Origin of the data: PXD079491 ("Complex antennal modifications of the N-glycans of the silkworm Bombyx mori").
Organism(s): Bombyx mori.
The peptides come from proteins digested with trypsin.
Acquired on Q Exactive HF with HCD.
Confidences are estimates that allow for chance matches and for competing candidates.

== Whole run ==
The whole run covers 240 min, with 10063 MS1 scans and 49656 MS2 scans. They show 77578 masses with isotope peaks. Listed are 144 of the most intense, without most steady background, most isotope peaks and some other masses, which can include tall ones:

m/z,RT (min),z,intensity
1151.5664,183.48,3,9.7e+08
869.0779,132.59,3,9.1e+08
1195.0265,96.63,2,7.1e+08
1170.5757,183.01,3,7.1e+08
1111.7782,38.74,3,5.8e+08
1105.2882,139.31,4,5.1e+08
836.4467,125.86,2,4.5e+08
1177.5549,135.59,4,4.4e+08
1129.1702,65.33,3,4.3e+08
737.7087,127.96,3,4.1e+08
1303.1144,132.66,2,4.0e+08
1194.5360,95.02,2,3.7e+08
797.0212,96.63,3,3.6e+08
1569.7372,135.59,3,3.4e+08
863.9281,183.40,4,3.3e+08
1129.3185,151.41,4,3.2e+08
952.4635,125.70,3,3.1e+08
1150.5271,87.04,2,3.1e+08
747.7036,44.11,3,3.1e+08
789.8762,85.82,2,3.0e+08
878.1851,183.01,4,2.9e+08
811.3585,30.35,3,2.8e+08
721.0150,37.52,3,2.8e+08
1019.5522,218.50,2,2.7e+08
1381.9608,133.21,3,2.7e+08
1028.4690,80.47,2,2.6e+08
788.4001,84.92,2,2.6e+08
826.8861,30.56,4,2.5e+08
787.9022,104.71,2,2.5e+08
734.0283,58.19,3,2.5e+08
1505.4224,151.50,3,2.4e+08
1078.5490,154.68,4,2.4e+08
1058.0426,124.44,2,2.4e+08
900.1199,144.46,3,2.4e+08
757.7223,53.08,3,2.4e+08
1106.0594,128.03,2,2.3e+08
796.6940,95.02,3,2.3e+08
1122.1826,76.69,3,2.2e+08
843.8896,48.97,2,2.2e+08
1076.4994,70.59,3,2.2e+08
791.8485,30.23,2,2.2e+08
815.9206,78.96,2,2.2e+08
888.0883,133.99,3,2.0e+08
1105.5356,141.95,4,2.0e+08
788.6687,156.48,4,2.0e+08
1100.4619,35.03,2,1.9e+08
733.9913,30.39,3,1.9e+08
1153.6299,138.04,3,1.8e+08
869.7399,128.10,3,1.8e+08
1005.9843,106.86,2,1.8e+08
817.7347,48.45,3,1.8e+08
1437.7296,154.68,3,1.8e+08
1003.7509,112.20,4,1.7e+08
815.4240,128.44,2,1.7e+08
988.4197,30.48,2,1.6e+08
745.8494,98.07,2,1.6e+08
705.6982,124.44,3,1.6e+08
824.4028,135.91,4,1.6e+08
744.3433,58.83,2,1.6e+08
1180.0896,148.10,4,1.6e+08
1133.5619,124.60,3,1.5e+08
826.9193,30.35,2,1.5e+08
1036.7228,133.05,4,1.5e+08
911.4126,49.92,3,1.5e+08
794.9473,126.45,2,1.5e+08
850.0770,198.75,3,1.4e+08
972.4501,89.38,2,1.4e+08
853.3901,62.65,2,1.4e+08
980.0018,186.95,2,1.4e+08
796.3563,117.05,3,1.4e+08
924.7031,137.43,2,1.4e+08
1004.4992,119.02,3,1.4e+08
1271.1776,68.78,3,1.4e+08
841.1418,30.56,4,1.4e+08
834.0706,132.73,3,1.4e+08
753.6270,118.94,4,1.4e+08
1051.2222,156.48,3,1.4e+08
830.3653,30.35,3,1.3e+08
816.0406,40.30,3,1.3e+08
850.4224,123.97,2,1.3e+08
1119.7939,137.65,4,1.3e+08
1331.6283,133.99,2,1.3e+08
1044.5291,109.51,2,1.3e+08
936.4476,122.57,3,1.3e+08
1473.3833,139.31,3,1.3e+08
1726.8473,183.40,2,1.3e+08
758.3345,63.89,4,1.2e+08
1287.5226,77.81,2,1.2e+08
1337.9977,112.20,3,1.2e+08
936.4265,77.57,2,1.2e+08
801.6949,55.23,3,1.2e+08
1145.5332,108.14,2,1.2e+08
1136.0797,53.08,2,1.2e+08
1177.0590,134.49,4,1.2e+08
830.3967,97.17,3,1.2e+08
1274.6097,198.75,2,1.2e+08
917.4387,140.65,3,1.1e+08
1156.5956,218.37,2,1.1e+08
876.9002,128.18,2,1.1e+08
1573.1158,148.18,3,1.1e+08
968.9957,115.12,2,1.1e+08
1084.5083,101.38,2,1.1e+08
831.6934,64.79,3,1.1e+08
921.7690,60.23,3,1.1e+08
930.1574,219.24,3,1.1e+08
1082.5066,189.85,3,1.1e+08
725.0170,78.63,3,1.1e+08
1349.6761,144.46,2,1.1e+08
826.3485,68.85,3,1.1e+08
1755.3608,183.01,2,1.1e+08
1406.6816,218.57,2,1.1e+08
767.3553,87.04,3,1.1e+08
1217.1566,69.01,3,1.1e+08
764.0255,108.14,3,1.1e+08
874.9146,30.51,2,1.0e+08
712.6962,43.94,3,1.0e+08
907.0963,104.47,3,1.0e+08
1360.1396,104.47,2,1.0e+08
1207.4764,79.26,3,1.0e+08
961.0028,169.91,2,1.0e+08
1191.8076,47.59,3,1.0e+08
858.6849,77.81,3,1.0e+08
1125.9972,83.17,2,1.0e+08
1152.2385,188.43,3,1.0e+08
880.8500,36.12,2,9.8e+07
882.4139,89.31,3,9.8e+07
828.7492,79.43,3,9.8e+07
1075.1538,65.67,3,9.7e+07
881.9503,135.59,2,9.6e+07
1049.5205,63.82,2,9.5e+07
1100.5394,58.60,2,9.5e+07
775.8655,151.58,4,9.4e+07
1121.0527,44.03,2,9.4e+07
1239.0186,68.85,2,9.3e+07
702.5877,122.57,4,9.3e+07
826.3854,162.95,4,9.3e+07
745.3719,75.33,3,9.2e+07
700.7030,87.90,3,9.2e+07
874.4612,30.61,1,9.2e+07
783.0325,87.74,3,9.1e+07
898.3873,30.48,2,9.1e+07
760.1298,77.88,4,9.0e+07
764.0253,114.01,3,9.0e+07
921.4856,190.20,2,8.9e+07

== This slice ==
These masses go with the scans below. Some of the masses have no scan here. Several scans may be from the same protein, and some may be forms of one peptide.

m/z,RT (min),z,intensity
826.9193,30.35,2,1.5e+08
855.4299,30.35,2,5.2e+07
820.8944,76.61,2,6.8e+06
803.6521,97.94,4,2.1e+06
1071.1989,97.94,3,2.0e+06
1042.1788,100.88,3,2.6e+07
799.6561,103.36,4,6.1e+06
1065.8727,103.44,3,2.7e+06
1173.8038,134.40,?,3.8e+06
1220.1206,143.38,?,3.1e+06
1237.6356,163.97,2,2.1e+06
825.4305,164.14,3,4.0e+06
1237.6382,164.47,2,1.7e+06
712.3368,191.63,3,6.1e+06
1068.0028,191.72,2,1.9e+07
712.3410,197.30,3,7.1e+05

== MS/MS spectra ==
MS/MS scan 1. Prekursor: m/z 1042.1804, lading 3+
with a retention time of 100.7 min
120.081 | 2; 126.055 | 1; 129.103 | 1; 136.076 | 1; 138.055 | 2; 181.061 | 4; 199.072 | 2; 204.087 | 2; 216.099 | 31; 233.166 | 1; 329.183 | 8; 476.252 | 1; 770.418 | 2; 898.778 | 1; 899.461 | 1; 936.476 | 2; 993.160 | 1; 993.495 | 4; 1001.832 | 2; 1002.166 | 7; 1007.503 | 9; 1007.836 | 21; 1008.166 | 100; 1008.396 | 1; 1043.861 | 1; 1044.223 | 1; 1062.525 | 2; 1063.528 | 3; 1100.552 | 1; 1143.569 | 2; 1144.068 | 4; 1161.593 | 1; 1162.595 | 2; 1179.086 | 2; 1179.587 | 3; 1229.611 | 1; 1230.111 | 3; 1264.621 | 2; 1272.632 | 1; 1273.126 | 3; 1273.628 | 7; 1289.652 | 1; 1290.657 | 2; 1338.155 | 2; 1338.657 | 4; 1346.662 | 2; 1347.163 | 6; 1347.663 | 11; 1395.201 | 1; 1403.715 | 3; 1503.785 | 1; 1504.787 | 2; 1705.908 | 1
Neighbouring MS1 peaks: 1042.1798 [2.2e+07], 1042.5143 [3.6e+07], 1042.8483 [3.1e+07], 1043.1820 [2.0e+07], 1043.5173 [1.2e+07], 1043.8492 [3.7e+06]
Proposed sequence: no reliable match

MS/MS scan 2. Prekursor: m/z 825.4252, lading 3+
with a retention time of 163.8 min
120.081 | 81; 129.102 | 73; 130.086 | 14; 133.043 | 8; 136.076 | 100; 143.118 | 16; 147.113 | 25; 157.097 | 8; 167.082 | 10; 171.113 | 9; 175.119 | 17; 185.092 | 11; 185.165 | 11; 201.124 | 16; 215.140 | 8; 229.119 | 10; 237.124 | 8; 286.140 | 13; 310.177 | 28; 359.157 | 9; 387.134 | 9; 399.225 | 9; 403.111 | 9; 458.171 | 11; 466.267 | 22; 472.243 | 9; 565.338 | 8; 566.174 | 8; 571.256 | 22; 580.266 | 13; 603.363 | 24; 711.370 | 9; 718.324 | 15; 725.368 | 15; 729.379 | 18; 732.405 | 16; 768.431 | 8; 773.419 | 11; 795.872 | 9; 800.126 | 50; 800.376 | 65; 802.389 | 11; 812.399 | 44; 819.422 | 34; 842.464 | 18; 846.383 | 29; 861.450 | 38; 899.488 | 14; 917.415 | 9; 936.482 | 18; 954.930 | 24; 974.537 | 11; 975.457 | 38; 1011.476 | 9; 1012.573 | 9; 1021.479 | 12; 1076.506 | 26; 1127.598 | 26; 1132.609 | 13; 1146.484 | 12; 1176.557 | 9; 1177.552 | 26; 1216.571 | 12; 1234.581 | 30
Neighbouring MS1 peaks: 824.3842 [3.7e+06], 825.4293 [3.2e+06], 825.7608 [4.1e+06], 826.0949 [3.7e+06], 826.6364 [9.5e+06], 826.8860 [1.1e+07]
Proposed sequence: DKDIGTVIGIDLGTTYSC[+57.0215]VGVYK
Confidence: very strong, 99%
Fragment annotation:
136.08,Y immonium
129.10,y1-H2O
812.40,y7
975.46,y8
819.42,p-H2O+++
1234.58,y11
310.18,y2
1177.55,y10
1076.51,y9
1127.60,b11
147.11,y1
466.27,y4
729.38,b7
842.46,b8
201.12,int TV
143.12,int IG-CO
725.37,y6
130.09,y1-NH3
899.49,b9
286.14,int DIG
1216.57,y11-H2O
229.12,int DI
359.16,b3
472.24,b4
711.37,b7-H2O
1012.57,b10
399.23,int IGID
171.11,int IG
565.34,y5
133.04,C(cam) immonium
157.10,int VG
Looks chimeric with: DDGDYIC[+57.0215]TATSAAGTIEEPFAIR, 3+, precursor 825.05. Ions: y1 175.12, b4 403.11, b5 566.17, y5 603.36, y6 732.41, y7 861.45, y8 974.54, y10 1132.61

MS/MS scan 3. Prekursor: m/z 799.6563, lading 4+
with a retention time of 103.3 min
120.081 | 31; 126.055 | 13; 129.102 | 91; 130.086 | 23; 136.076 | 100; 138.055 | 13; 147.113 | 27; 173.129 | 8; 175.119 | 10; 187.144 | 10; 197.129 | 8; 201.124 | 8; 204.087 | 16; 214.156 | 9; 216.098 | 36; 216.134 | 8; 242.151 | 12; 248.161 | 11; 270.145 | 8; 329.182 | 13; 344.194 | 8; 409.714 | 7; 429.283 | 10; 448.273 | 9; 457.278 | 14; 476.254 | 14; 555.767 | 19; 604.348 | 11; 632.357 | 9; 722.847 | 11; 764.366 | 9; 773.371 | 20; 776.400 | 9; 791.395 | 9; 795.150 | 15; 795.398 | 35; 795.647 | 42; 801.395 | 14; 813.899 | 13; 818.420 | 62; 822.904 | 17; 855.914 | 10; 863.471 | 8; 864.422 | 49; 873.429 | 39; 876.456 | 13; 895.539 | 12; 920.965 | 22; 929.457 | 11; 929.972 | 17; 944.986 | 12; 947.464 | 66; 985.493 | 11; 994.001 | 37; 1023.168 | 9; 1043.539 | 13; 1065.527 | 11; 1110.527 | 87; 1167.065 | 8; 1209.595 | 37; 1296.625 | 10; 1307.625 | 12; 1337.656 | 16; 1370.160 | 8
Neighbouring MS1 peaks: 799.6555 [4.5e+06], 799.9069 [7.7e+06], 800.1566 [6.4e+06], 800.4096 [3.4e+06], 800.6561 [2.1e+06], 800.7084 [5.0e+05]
Proposed sequence: KSQIFSTASDNQHTVTIQVYEGERPMTK
Confidence: very strong, 99%
Fragment annotation:
136.08,Y immonium
129.10,y1-H2O
1110.53,y9
947.46,y8
818.42,y7
864.42,b16-H2O++
795.65,p-NH3++++ 13C
873.43,b16++
1209.60,y10
994.00,b18++
216.10,int SQ
795.40,p-NH3++++
120.08,F immonium
147.11,y1
130.09,y1-NH3
920.97,b17-H2O++
773.37,b14++
555.77,y9++
929.97,b17++
822.90,b15++
1337.66,y11
795.15,p-H2O++++
476.25,y4
801.40,y7-NH3
457.28,b4
329.18,int SQI
813.90,b15-H2O++
876.46,y15++
1043.54,b19++
944.99,y16++
242.15,int QI
1307.63,b12
1065.53,b10
929.46,y8-H2O
985.49,b18-NH3++
722.85,b13++
604.35,b5
248.16,y2
429.28,a4
1296.63,y23++
632.36,y5
1023.17,y27+++
764.37,b14-H2O++
776.40,y13++
214.16,int QI-CO
216.13,b2
863.47,b8
201.12,int TV
1370.16,y24++
173.13,int TV-CO
344.19,b3
1167.07,y20++
409.71,y7++

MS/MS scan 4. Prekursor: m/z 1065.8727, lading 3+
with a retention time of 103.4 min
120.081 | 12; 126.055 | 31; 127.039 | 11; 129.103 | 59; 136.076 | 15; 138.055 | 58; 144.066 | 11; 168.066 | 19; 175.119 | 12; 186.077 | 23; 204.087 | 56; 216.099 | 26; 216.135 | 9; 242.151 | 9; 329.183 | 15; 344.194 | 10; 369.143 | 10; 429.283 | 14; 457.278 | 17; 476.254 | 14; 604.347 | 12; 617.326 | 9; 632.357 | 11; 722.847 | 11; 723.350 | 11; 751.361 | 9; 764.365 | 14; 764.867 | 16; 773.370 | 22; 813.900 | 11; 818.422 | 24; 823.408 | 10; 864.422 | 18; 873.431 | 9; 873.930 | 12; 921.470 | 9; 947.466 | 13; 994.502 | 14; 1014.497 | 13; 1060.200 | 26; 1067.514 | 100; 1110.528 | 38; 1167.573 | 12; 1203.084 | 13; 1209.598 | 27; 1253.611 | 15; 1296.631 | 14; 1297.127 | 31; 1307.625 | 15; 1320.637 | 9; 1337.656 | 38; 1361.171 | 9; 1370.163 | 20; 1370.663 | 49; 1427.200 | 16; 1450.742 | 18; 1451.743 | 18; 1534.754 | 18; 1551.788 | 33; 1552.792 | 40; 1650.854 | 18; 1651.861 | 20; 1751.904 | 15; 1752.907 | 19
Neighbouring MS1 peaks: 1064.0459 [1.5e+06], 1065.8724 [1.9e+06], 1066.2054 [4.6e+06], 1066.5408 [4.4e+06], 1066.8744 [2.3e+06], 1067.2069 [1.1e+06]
Same neutral mass as scan 3, in a different charge state and at about the same time. Shared peaks include scan 3's y5, y7, y8, y9, y10, y11, y23++ and y24++.
Proposed sequence: KSQIFSTASDNQHTVTIQVYEGERPMTK
Confidence: very strong, 99%
Fragment annotation:
129.10,y1-H2O
1370.66,y24++ 13C
1552.79,y13 13C
1337.66,y11
1110.53,y9
1551.79,y13
1297.13,y23++ 13C
1209.60,y10
1060.20,p-NH3+++
216.10,int SQ
818.42,y7
773.37,b14++
1370.16,y24++
1651.86,y14 13C
1752.91,y15 13C
1534.75,y13-NH3
864.42,b16-H2O++
1451.74,y12 13C
1650.85,y14
1450.74,y12
457.28,b4
764.87,b14-H2O++ 13C
1307.63,b12
1751.90,y15
136.08,Y immonium
329.18,int SQI
1296.63,y23++
429.28,a4
476.25,y4
764.37,b14-H2O++
947.47,y8
120.08,F immonium
604.35,b5
873.93,b16++ 13C
723.35,b13++ 13C
813.90,b15-H2O++
632.36,y5
722.85,b13++
344.19,b3
873.43,b16++
216.14,b2
242.15,int QI
1320.64,y11-NH3

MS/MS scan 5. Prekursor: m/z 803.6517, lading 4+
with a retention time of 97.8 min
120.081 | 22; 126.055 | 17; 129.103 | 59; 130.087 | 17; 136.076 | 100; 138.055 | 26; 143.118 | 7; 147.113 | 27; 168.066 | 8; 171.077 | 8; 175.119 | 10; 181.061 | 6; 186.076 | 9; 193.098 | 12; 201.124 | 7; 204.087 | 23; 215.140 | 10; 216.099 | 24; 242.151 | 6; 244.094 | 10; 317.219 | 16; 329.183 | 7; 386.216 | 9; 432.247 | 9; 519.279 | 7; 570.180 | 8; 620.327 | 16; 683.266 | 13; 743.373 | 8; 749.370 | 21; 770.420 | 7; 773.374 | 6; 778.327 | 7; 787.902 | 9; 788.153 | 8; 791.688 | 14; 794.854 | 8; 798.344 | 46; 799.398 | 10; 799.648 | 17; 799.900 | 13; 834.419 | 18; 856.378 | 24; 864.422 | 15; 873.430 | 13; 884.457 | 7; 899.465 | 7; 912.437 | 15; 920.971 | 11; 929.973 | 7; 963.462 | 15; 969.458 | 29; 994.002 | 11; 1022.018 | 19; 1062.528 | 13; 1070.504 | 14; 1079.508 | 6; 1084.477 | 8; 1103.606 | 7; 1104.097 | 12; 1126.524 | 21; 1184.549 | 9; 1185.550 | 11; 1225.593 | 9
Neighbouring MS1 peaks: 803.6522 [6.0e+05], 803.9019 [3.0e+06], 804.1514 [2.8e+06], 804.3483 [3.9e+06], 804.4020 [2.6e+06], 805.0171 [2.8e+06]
Compared with scan 4, this peptide measures about 15.98 Da heavier. Recurring here: that scan's b14++ and b16++. Moved by the same mass: that scan's y7 to 834.42, y8 to 963.46, y9 to 1126.52, y10 to 1225.59.
Proposed sequence: KSQIFSTASDNQHTVTIQVYEGERPM[+15.9949]TK
Confidence: strong, 90%
Fragment annotation:
136.08,Y immonium
129.10,y1-H2O
147.11,y1
120.08,F immonium
1126.52,y9
834.42,y7
799.65,p-NH3++++ 13C
130.09,y1-NH3
963.46,y8
864.42,b16-H2O++
799.90,p-NH3++++ 13C2
1062.53,y9-CH4SO
873.43,b16++
994.00,b18++
920.97,b17-H2O++
799.40,p-NH3++++
1225.59,y10
899.47,y8-CH4SO
929.97,b17++
884.46,y15++
770.42,y7-CH4SO
329.18,int SQI
773.37,b14++

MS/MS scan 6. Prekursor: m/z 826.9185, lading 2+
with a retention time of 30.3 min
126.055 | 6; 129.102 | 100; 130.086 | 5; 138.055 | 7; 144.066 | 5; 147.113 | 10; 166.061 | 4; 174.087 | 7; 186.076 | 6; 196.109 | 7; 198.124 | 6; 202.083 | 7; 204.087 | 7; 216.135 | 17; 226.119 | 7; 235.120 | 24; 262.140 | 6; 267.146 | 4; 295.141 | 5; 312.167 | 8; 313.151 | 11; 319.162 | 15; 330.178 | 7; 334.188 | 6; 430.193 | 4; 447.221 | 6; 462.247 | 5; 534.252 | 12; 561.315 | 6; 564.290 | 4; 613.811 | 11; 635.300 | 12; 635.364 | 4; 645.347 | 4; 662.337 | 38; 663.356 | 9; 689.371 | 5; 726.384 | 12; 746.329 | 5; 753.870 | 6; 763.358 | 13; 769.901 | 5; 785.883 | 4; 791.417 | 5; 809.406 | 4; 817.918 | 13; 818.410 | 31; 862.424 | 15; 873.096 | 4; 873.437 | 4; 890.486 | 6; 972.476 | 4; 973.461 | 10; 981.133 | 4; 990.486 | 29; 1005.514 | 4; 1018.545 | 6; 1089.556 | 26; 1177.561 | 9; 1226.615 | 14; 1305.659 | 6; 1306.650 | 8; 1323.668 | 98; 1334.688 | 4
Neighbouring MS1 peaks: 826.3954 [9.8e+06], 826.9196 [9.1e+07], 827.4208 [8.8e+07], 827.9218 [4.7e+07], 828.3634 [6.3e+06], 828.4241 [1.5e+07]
Proposed sequence: NSKPHVQVQTSQGDK
Confidence: very strong, 99%
Fragment annotation:
129.10,y1-H2O
1323.67,y12
662.34,y12++
818.41,p-NH3++
990.49,y9
1089.56,y10
235.12,int PH
216.14,int SK
319.16,y3
862.42,y8
1226.62,y11
763.36,y7
817.92,p-H2O++
635.30,y6
726.38,y13++
534.25,y5
613.81,y11++
313.15,b3-NH3
973.46,y9-NH3
147.11,y1
663.36,b6
312.17,b3-H2O
1306.65,y12-NH3
202.08,b2
330.18,b3
174.09,a2
890.49,b8
753.87,b14++
334.19,int PHV
561.32,int PHVQV
262.14,y2
447.22,y4
198.12,int SK-H2O
1305.66,y12-H2O
1018.55,b9
130.09,y1-NH3
791.42,b7
769.90,y14++
462.25,int PHVQ
746.33,y7-NH3
689.37,int PHVQVQ
564.29,b5
430.19,y4-NH3
1334.69,b12
645.35,b6-H2O
635.36,a6
972.48,y9-H2O

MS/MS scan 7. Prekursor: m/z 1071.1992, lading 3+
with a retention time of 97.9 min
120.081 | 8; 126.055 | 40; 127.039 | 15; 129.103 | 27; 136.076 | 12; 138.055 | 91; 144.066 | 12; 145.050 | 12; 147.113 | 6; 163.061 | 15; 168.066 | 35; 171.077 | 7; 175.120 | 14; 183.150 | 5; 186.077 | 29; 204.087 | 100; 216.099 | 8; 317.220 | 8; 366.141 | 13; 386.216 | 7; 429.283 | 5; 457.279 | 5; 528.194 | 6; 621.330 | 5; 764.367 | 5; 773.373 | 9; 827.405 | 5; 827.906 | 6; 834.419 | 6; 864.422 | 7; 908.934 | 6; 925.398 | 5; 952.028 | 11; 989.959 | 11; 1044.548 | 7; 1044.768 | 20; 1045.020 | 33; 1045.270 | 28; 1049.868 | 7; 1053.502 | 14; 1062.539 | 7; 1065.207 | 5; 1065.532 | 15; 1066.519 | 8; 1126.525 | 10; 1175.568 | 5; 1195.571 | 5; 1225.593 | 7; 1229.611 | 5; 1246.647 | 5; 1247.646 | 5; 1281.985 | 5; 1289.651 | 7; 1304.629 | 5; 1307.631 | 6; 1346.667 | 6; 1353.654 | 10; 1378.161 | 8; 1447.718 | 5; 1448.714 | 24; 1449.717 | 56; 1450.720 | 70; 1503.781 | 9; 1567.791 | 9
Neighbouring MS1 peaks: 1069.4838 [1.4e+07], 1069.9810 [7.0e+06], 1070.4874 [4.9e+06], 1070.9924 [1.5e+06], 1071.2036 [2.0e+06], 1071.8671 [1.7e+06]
The same neutral mass as scan 5, in a different charge state and at about the same time. The peaks in common include scan 5's b14++, y1, y7, y9 and y10.
Proposed sequence: KSQIFSTASDNQHTVTIQVYEGERPM[+15.9949]TK
Confidence: strong, 90%
Fragment annotation:
1450.72,y12-NH3 13C
1449.72,y12-NH3
129.10,y1-H2O
1448.71,y12-H2O
1065.53,b10
136.08,Y immonium
1353.65,y11
1126.53,y9
1567.79,y13
1503.78,y13-CH4SO
773.37,b14++
120.08,F immonium
1378.16,y24++
1289.65,y11-CH4SO
1049.87,p-CH4SO+++
864.42,b16-H2O++
1225.59,y10
147.11,y1
1307.63,b12
834.42,y7
764.37,b14-H2O++
1065.21,p-H2O+++
457.28,b4
1304.63,y23++
429.28,a4

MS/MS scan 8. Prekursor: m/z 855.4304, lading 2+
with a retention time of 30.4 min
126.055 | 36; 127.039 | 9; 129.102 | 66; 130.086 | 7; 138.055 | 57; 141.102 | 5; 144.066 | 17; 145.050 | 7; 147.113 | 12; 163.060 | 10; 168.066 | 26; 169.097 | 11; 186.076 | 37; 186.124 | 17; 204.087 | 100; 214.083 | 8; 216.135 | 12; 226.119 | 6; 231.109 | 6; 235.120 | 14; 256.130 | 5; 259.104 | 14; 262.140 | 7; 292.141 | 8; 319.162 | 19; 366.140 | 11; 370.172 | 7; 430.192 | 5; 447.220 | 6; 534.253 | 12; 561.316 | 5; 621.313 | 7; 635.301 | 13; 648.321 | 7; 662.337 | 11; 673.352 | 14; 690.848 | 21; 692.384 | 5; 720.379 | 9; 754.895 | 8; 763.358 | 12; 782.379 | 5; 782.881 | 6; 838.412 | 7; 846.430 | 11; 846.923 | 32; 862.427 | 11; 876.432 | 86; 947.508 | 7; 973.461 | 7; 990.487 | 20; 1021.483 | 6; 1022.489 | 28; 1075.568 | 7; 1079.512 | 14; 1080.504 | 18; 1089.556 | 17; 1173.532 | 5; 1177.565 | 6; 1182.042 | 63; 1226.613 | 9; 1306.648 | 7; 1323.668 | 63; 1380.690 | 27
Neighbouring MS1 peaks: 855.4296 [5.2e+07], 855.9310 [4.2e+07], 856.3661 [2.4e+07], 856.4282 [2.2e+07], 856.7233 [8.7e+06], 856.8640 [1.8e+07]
Compared with scan 6, the neutral mass is about 57.02 Da heavier. Recurring here: scan 6's y6, y7, y8, y9, y10, y11, y12 and y12++. Shifted by that mass: scan 6's b2 to 259.10, b5 to 621.31, b6 to 720.38, b8 to 947.51, b9 to 1075.57.
Proposed sequence: [+57.0215]-NSKPHVQVQTSQGDK
Confidence: moderate, 65%
Fragment annotation:
129.10,y1-H2O
1323.67,y12
846.92,p-NH3++
990.49,y9
319.16,y3
1089.56,y10
259.10,b2
635.30,y6
534.25,y5
763.36,y7
147.11,y1
862.43,y8
846.43,p-H2O++
662.34,y12++
1226.61,y11
720.38,b6
973.46,y9-NH3
1306.65,y12-NH3
370.17,b3-NH3
262.14,y2
947.51,b8
1075.57,b9
130.09,y1-NH3
621.31,b5
231.11,a2
782.88,b14++ 13C
447.22,y4
782.38,b14++
561.32,int PHVQV
430.19,y4-NH3
692.38,a6

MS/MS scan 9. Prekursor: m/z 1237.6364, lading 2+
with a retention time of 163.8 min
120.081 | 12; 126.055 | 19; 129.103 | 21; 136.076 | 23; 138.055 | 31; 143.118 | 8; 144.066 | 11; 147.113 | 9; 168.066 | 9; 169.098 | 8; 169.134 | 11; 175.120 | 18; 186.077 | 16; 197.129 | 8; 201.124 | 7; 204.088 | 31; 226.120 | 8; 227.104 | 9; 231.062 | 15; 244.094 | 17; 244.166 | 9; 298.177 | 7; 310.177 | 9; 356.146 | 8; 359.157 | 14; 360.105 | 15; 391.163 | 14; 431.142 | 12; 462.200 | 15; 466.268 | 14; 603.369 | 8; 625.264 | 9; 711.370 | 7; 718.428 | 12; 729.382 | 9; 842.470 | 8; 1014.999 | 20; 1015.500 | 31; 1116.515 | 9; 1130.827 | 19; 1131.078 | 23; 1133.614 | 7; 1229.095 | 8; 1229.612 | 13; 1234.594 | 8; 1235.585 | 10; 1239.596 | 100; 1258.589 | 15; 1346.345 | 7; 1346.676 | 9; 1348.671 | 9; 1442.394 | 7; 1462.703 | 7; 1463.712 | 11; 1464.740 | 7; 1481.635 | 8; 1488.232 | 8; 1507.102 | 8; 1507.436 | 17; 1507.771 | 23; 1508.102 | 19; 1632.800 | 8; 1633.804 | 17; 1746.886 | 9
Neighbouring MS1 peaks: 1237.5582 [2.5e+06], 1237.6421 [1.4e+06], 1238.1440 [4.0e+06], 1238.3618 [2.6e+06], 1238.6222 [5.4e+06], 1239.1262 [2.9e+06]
The same neutral mass as scan 2, at another charge and at about the same time. Shared peaks include that scan's b3, b7, b8, y1, y2 and y4.
Proposed sequence: DKDIGTVIGIDLGTTYSC[+57.0215]VGVYK
Confidence: strong, 90%
Fragment annotation:
136.08,Y immonium
129.10,y1-H2O
359.16,b3
466.27,y4
1463.71,y13 13C
310.18,y2
147.11,y1
227.10,b2-NH3
729.38,b7
226.12,b2-H2O
1632.80,y15
842.47,b8
711.37,b7-H2O
1462.70,y13

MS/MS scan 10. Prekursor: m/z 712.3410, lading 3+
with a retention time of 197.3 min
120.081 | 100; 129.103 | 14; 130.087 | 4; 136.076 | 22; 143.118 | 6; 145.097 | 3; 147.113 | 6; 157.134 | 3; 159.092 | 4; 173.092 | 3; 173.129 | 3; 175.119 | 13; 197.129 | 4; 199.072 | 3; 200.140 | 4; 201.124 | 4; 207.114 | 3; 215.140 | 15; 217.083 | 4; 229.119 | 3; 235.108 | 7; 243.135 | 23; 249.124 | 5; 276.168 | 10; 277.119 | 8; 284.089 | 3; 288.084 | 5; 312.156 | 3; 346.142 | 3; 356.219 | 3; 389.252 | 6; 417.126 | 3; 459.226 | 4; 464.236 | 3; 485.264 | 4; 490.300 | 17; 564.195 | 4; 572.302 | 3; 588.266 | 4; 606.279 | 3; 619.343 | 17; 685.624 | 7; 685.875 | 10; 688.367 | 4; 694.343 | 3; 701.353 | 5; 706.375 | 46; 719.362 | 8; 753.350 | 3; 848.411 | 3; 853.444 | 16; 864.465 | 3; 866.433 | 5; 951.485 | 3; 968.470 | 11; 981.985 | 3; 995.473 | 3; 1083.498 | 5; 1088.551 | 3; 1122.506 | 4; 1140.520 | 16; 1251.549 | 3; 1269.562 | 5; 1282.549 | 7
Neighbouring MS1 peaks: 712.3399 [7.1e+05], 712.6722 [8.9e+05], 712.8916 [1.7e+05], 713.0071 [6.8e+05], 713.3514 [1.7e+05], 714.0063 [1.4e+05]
Proposed sequence: IEIESFFEGDDFSETLTR
Confidence: very strong, 99%
Fragment annotation:
120.08,F immonium
706.38,y6
243.14,b2
490.30,y4
619.34,y5
1140.52,y10
853.44,y7
215.14,a2
175.12,y1
968.47,y8
276.17,y2
719.36,b6
277.12,int FE
235.11,int SF
1282.55,b11
389.25,y3
866.43,b7
1083.50,y9
249.12,int FE-CO
1269.56,y11
701.35,b6-H2O
288.08,int GDD
688.37,y6-H2O
217.08,int ES
485.26,b4
1122.51,y10-H2O
356.22,b3
207.11,int SF-CO
995.47,b8
417.13,int EGDD
1251.55,y11-H2O
199.07,int ES-H2O

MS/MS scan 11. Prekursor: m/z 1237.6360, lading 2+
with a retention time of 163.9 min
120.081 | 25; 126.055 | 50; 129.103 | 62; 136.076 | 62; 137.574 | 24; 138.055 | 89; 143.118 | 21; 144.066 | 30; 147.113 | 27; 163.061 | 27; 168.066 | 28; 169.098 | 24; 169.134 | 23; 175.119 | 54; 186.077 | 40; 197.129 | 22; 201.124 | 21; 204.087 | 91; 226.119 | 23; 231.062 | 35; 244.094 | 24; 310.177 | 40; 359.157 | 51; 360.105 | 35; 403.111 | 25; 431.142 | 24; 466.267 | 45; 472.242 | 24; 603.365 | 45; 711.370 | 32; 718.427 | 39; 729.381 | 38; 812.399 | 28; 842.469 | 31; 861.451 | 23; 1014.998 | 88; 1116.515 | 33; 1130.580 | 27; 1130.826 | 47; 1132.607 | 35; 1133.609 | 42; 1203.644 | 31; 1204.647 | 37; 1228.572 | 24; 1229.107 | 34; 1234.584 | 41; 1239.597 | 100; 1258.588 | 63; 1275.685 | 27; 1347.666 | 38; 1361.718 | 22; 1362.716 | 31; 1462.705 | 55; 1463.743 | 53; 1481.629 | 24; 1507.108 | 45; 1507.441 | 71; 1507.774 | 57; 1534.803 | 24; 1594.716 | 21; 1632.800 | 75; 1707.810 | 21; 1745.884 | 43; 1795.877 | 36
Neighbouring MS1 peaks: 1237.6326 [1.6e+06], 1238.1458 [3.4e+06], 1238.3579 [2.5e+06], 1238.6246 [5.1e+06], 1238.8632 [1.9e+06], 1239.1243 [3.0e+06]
Same precursor as scan 9 and at about the same time. The peaks in common include that scan's b3, b7, b8, y1, y2, y4, y13 and y15.
Proposed sequence: DKDIGTVIGIDLGTTYSC[+57.0215]VGVYK
Confidence: very strong, 99%
Fragment annotation:
1632.80,y15
129.10,y1-H2O
136.08,Y immonium
1462.71,y13
359.16,b3
466.27,y4
1745.88,y16
1234.58,y11
310.18,y2
729.38,b7
1347.67,y12
711.37,b7-H2O
842.47,b8
812.40,y7
147.11,y1
472.24,b4
226.12,b2-H2O
Looks chimeric with: DDGDYIC[+57.0215]TATSAAGTIEEPFAIR, 2+, precursor 1237.07. Ions: y1 175.12, b2 231.06, b4 403.11, y5 603.37, y7 861.45, y10 1132.61, y11 1203.64, y13 1361.72

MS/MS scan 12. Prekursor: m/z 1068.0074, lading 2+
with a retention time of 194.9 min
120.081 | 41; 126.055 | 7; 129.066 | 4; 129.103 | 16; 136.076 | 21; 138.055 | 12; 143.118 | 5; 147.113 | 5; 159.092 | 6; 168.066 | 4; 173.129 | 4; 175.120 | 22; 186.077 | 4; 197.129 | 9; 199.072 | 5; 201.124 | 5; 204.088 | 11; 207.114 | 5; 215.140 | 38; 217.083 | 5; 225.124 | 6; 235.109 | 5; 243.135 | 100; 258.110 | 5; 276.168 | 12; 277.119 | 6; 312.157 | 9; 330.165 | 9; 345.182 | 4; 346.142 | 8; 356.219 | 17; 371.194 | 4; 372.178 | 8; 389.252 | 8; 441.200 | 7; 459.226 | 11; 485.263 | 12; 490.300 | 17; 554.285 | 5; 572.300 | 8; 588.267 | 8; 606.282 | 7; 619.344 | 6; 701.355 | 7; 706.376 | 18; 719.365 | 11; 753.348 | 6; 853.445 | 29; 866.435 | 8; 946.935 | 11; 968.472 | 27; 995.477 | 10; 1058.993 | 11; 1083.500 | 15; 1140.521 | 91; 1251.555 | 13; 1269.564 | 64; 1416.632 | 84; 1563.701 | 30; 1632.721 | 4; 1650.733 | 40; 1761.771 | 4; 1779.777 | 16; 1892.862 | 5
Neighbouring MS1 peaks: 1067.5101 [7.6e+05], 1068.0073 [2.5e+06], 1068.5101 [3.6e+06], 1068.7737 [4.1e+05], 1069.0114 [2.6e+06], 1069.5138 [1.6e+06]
Same neutral mass as scan 10, in a different charge state, but 2 min earlier. Recurring here: scan 10's y4, y5, y6, y7, y8, y9, y10 and y11.
Proposed sequence: IEIESFFEGDDFSETLTR
Confidence: very strong, 99%
Fragment annotation:
243.14,b2
1140.52,y10
1416.63,y12
1269.56,y11
120.08,F immonium
1650.73,y14
215.14,a2
1563.70,y13
853.45,y7
968.47,y8
175.12,y1
706.38,y6
490.30,y4
356.22,b3
1779.78,y15
1083.50,y9
1251.56,y11-H2O
485.26,b4
276.17,y2
1058.99,p-H2O++
946.94,y16++
719.37,b6
995.48,b8
312.16,int IES-H2O
330.17,int IES
866.44,b7
372.18,int EIE
572.30,b5
389.25,y3
701.36,b6-H2O
619.34,y5
277.12,int FE
225.12,b2-H2O
235.11,int SF
199.07,int ES-H2O
207.11,int SF-CO
554.29,b5-H2O
217.08,int ES
1892.86,y16
1632.72,y14-H2O
1761.77,y15-H2O

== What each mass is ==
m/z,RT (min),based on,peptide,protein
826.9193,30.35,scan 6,NSKPHVQVQTSQGDK,Delta-aminolevulinic acid dehydratase (A0A8R2G9E3)
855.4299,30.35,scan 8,[+57.0215]-NSKPHVQVQTSQGDK (uncertain),"Delta-aminolevulinic acid dehydratase (A0A8R2G9E3), if the peptide is right"
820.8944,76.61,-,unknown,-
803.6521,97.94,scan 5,KSQIFSTASDNQHTVTIQVYEGERPM[+15.9949]TK,Delta-aminolevulinic acid dehydratase (A0A8R2G9E3)
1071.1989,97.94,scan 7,KSQIFSTASDNQHTVTIQVYEGERPM[+15.9949]TK,Delta-aminolevulinic acid dehydratase (A0A8R2G9E3)
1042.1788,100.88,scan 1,unknown,-
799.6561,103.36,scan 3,KSQIFSTASDNQHTVTIQVYEGERPMTK,Delta-aminolevulinic acid dehydratase (A0A8R2G9E3)
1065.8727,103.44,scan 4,KSQIFSTASDNQHTVTIQVYEGERPMTK,Delta-aminolevulinic acid dehydratase (A0A8R2G9E3)
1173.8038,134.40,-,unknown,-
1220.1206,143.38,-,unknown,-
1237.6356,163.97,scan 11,DKDIGTVIGIDLGTTYSC[+57.0215]VGVYK,Delta-aminolevulinic acid dehydratase (A0A8R2G9E3)
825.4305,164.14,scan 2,DKDIGTVIGIDLGTTYSC[+57.0215]VGVYK,Delta-aminolevulinic acid dehydratase (A0A8R2G9E3)
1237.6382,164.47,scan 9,DKDIGTVIGIDLGTTYSC[+57.0215]VGVYK,Delta-aminolevulinic acid dehydratase (A0A8R2G9E3)
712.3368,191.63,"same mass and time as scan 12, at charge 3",IEIESFFEGDDFSETLTR,Delta-aminolevulinic acid dehydratase (A0A8R2G9E3)
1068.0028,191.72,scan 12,IEIESFFEGDDFSETLTR,Delta-aminolevulinic acid dehydratase (A0A8R2G9E3)
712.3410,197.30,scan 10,IEIESFFEGDDFSETLTR,Delta-aminolevulinic acid dehydratase (A0A8R2G9E3)

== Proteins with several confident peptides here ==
- Scans 2, 3, 4, 5, 6, 7, 9, 10, 11 and 12: 4 peptides of Delta-aminolevulinic acid dehydratase (692373, A0A8R2G9E3). These scans cover residues 329-351, 428-442, 611-628 and 751-778 of its 960 residues. Scan 8 may belong here too.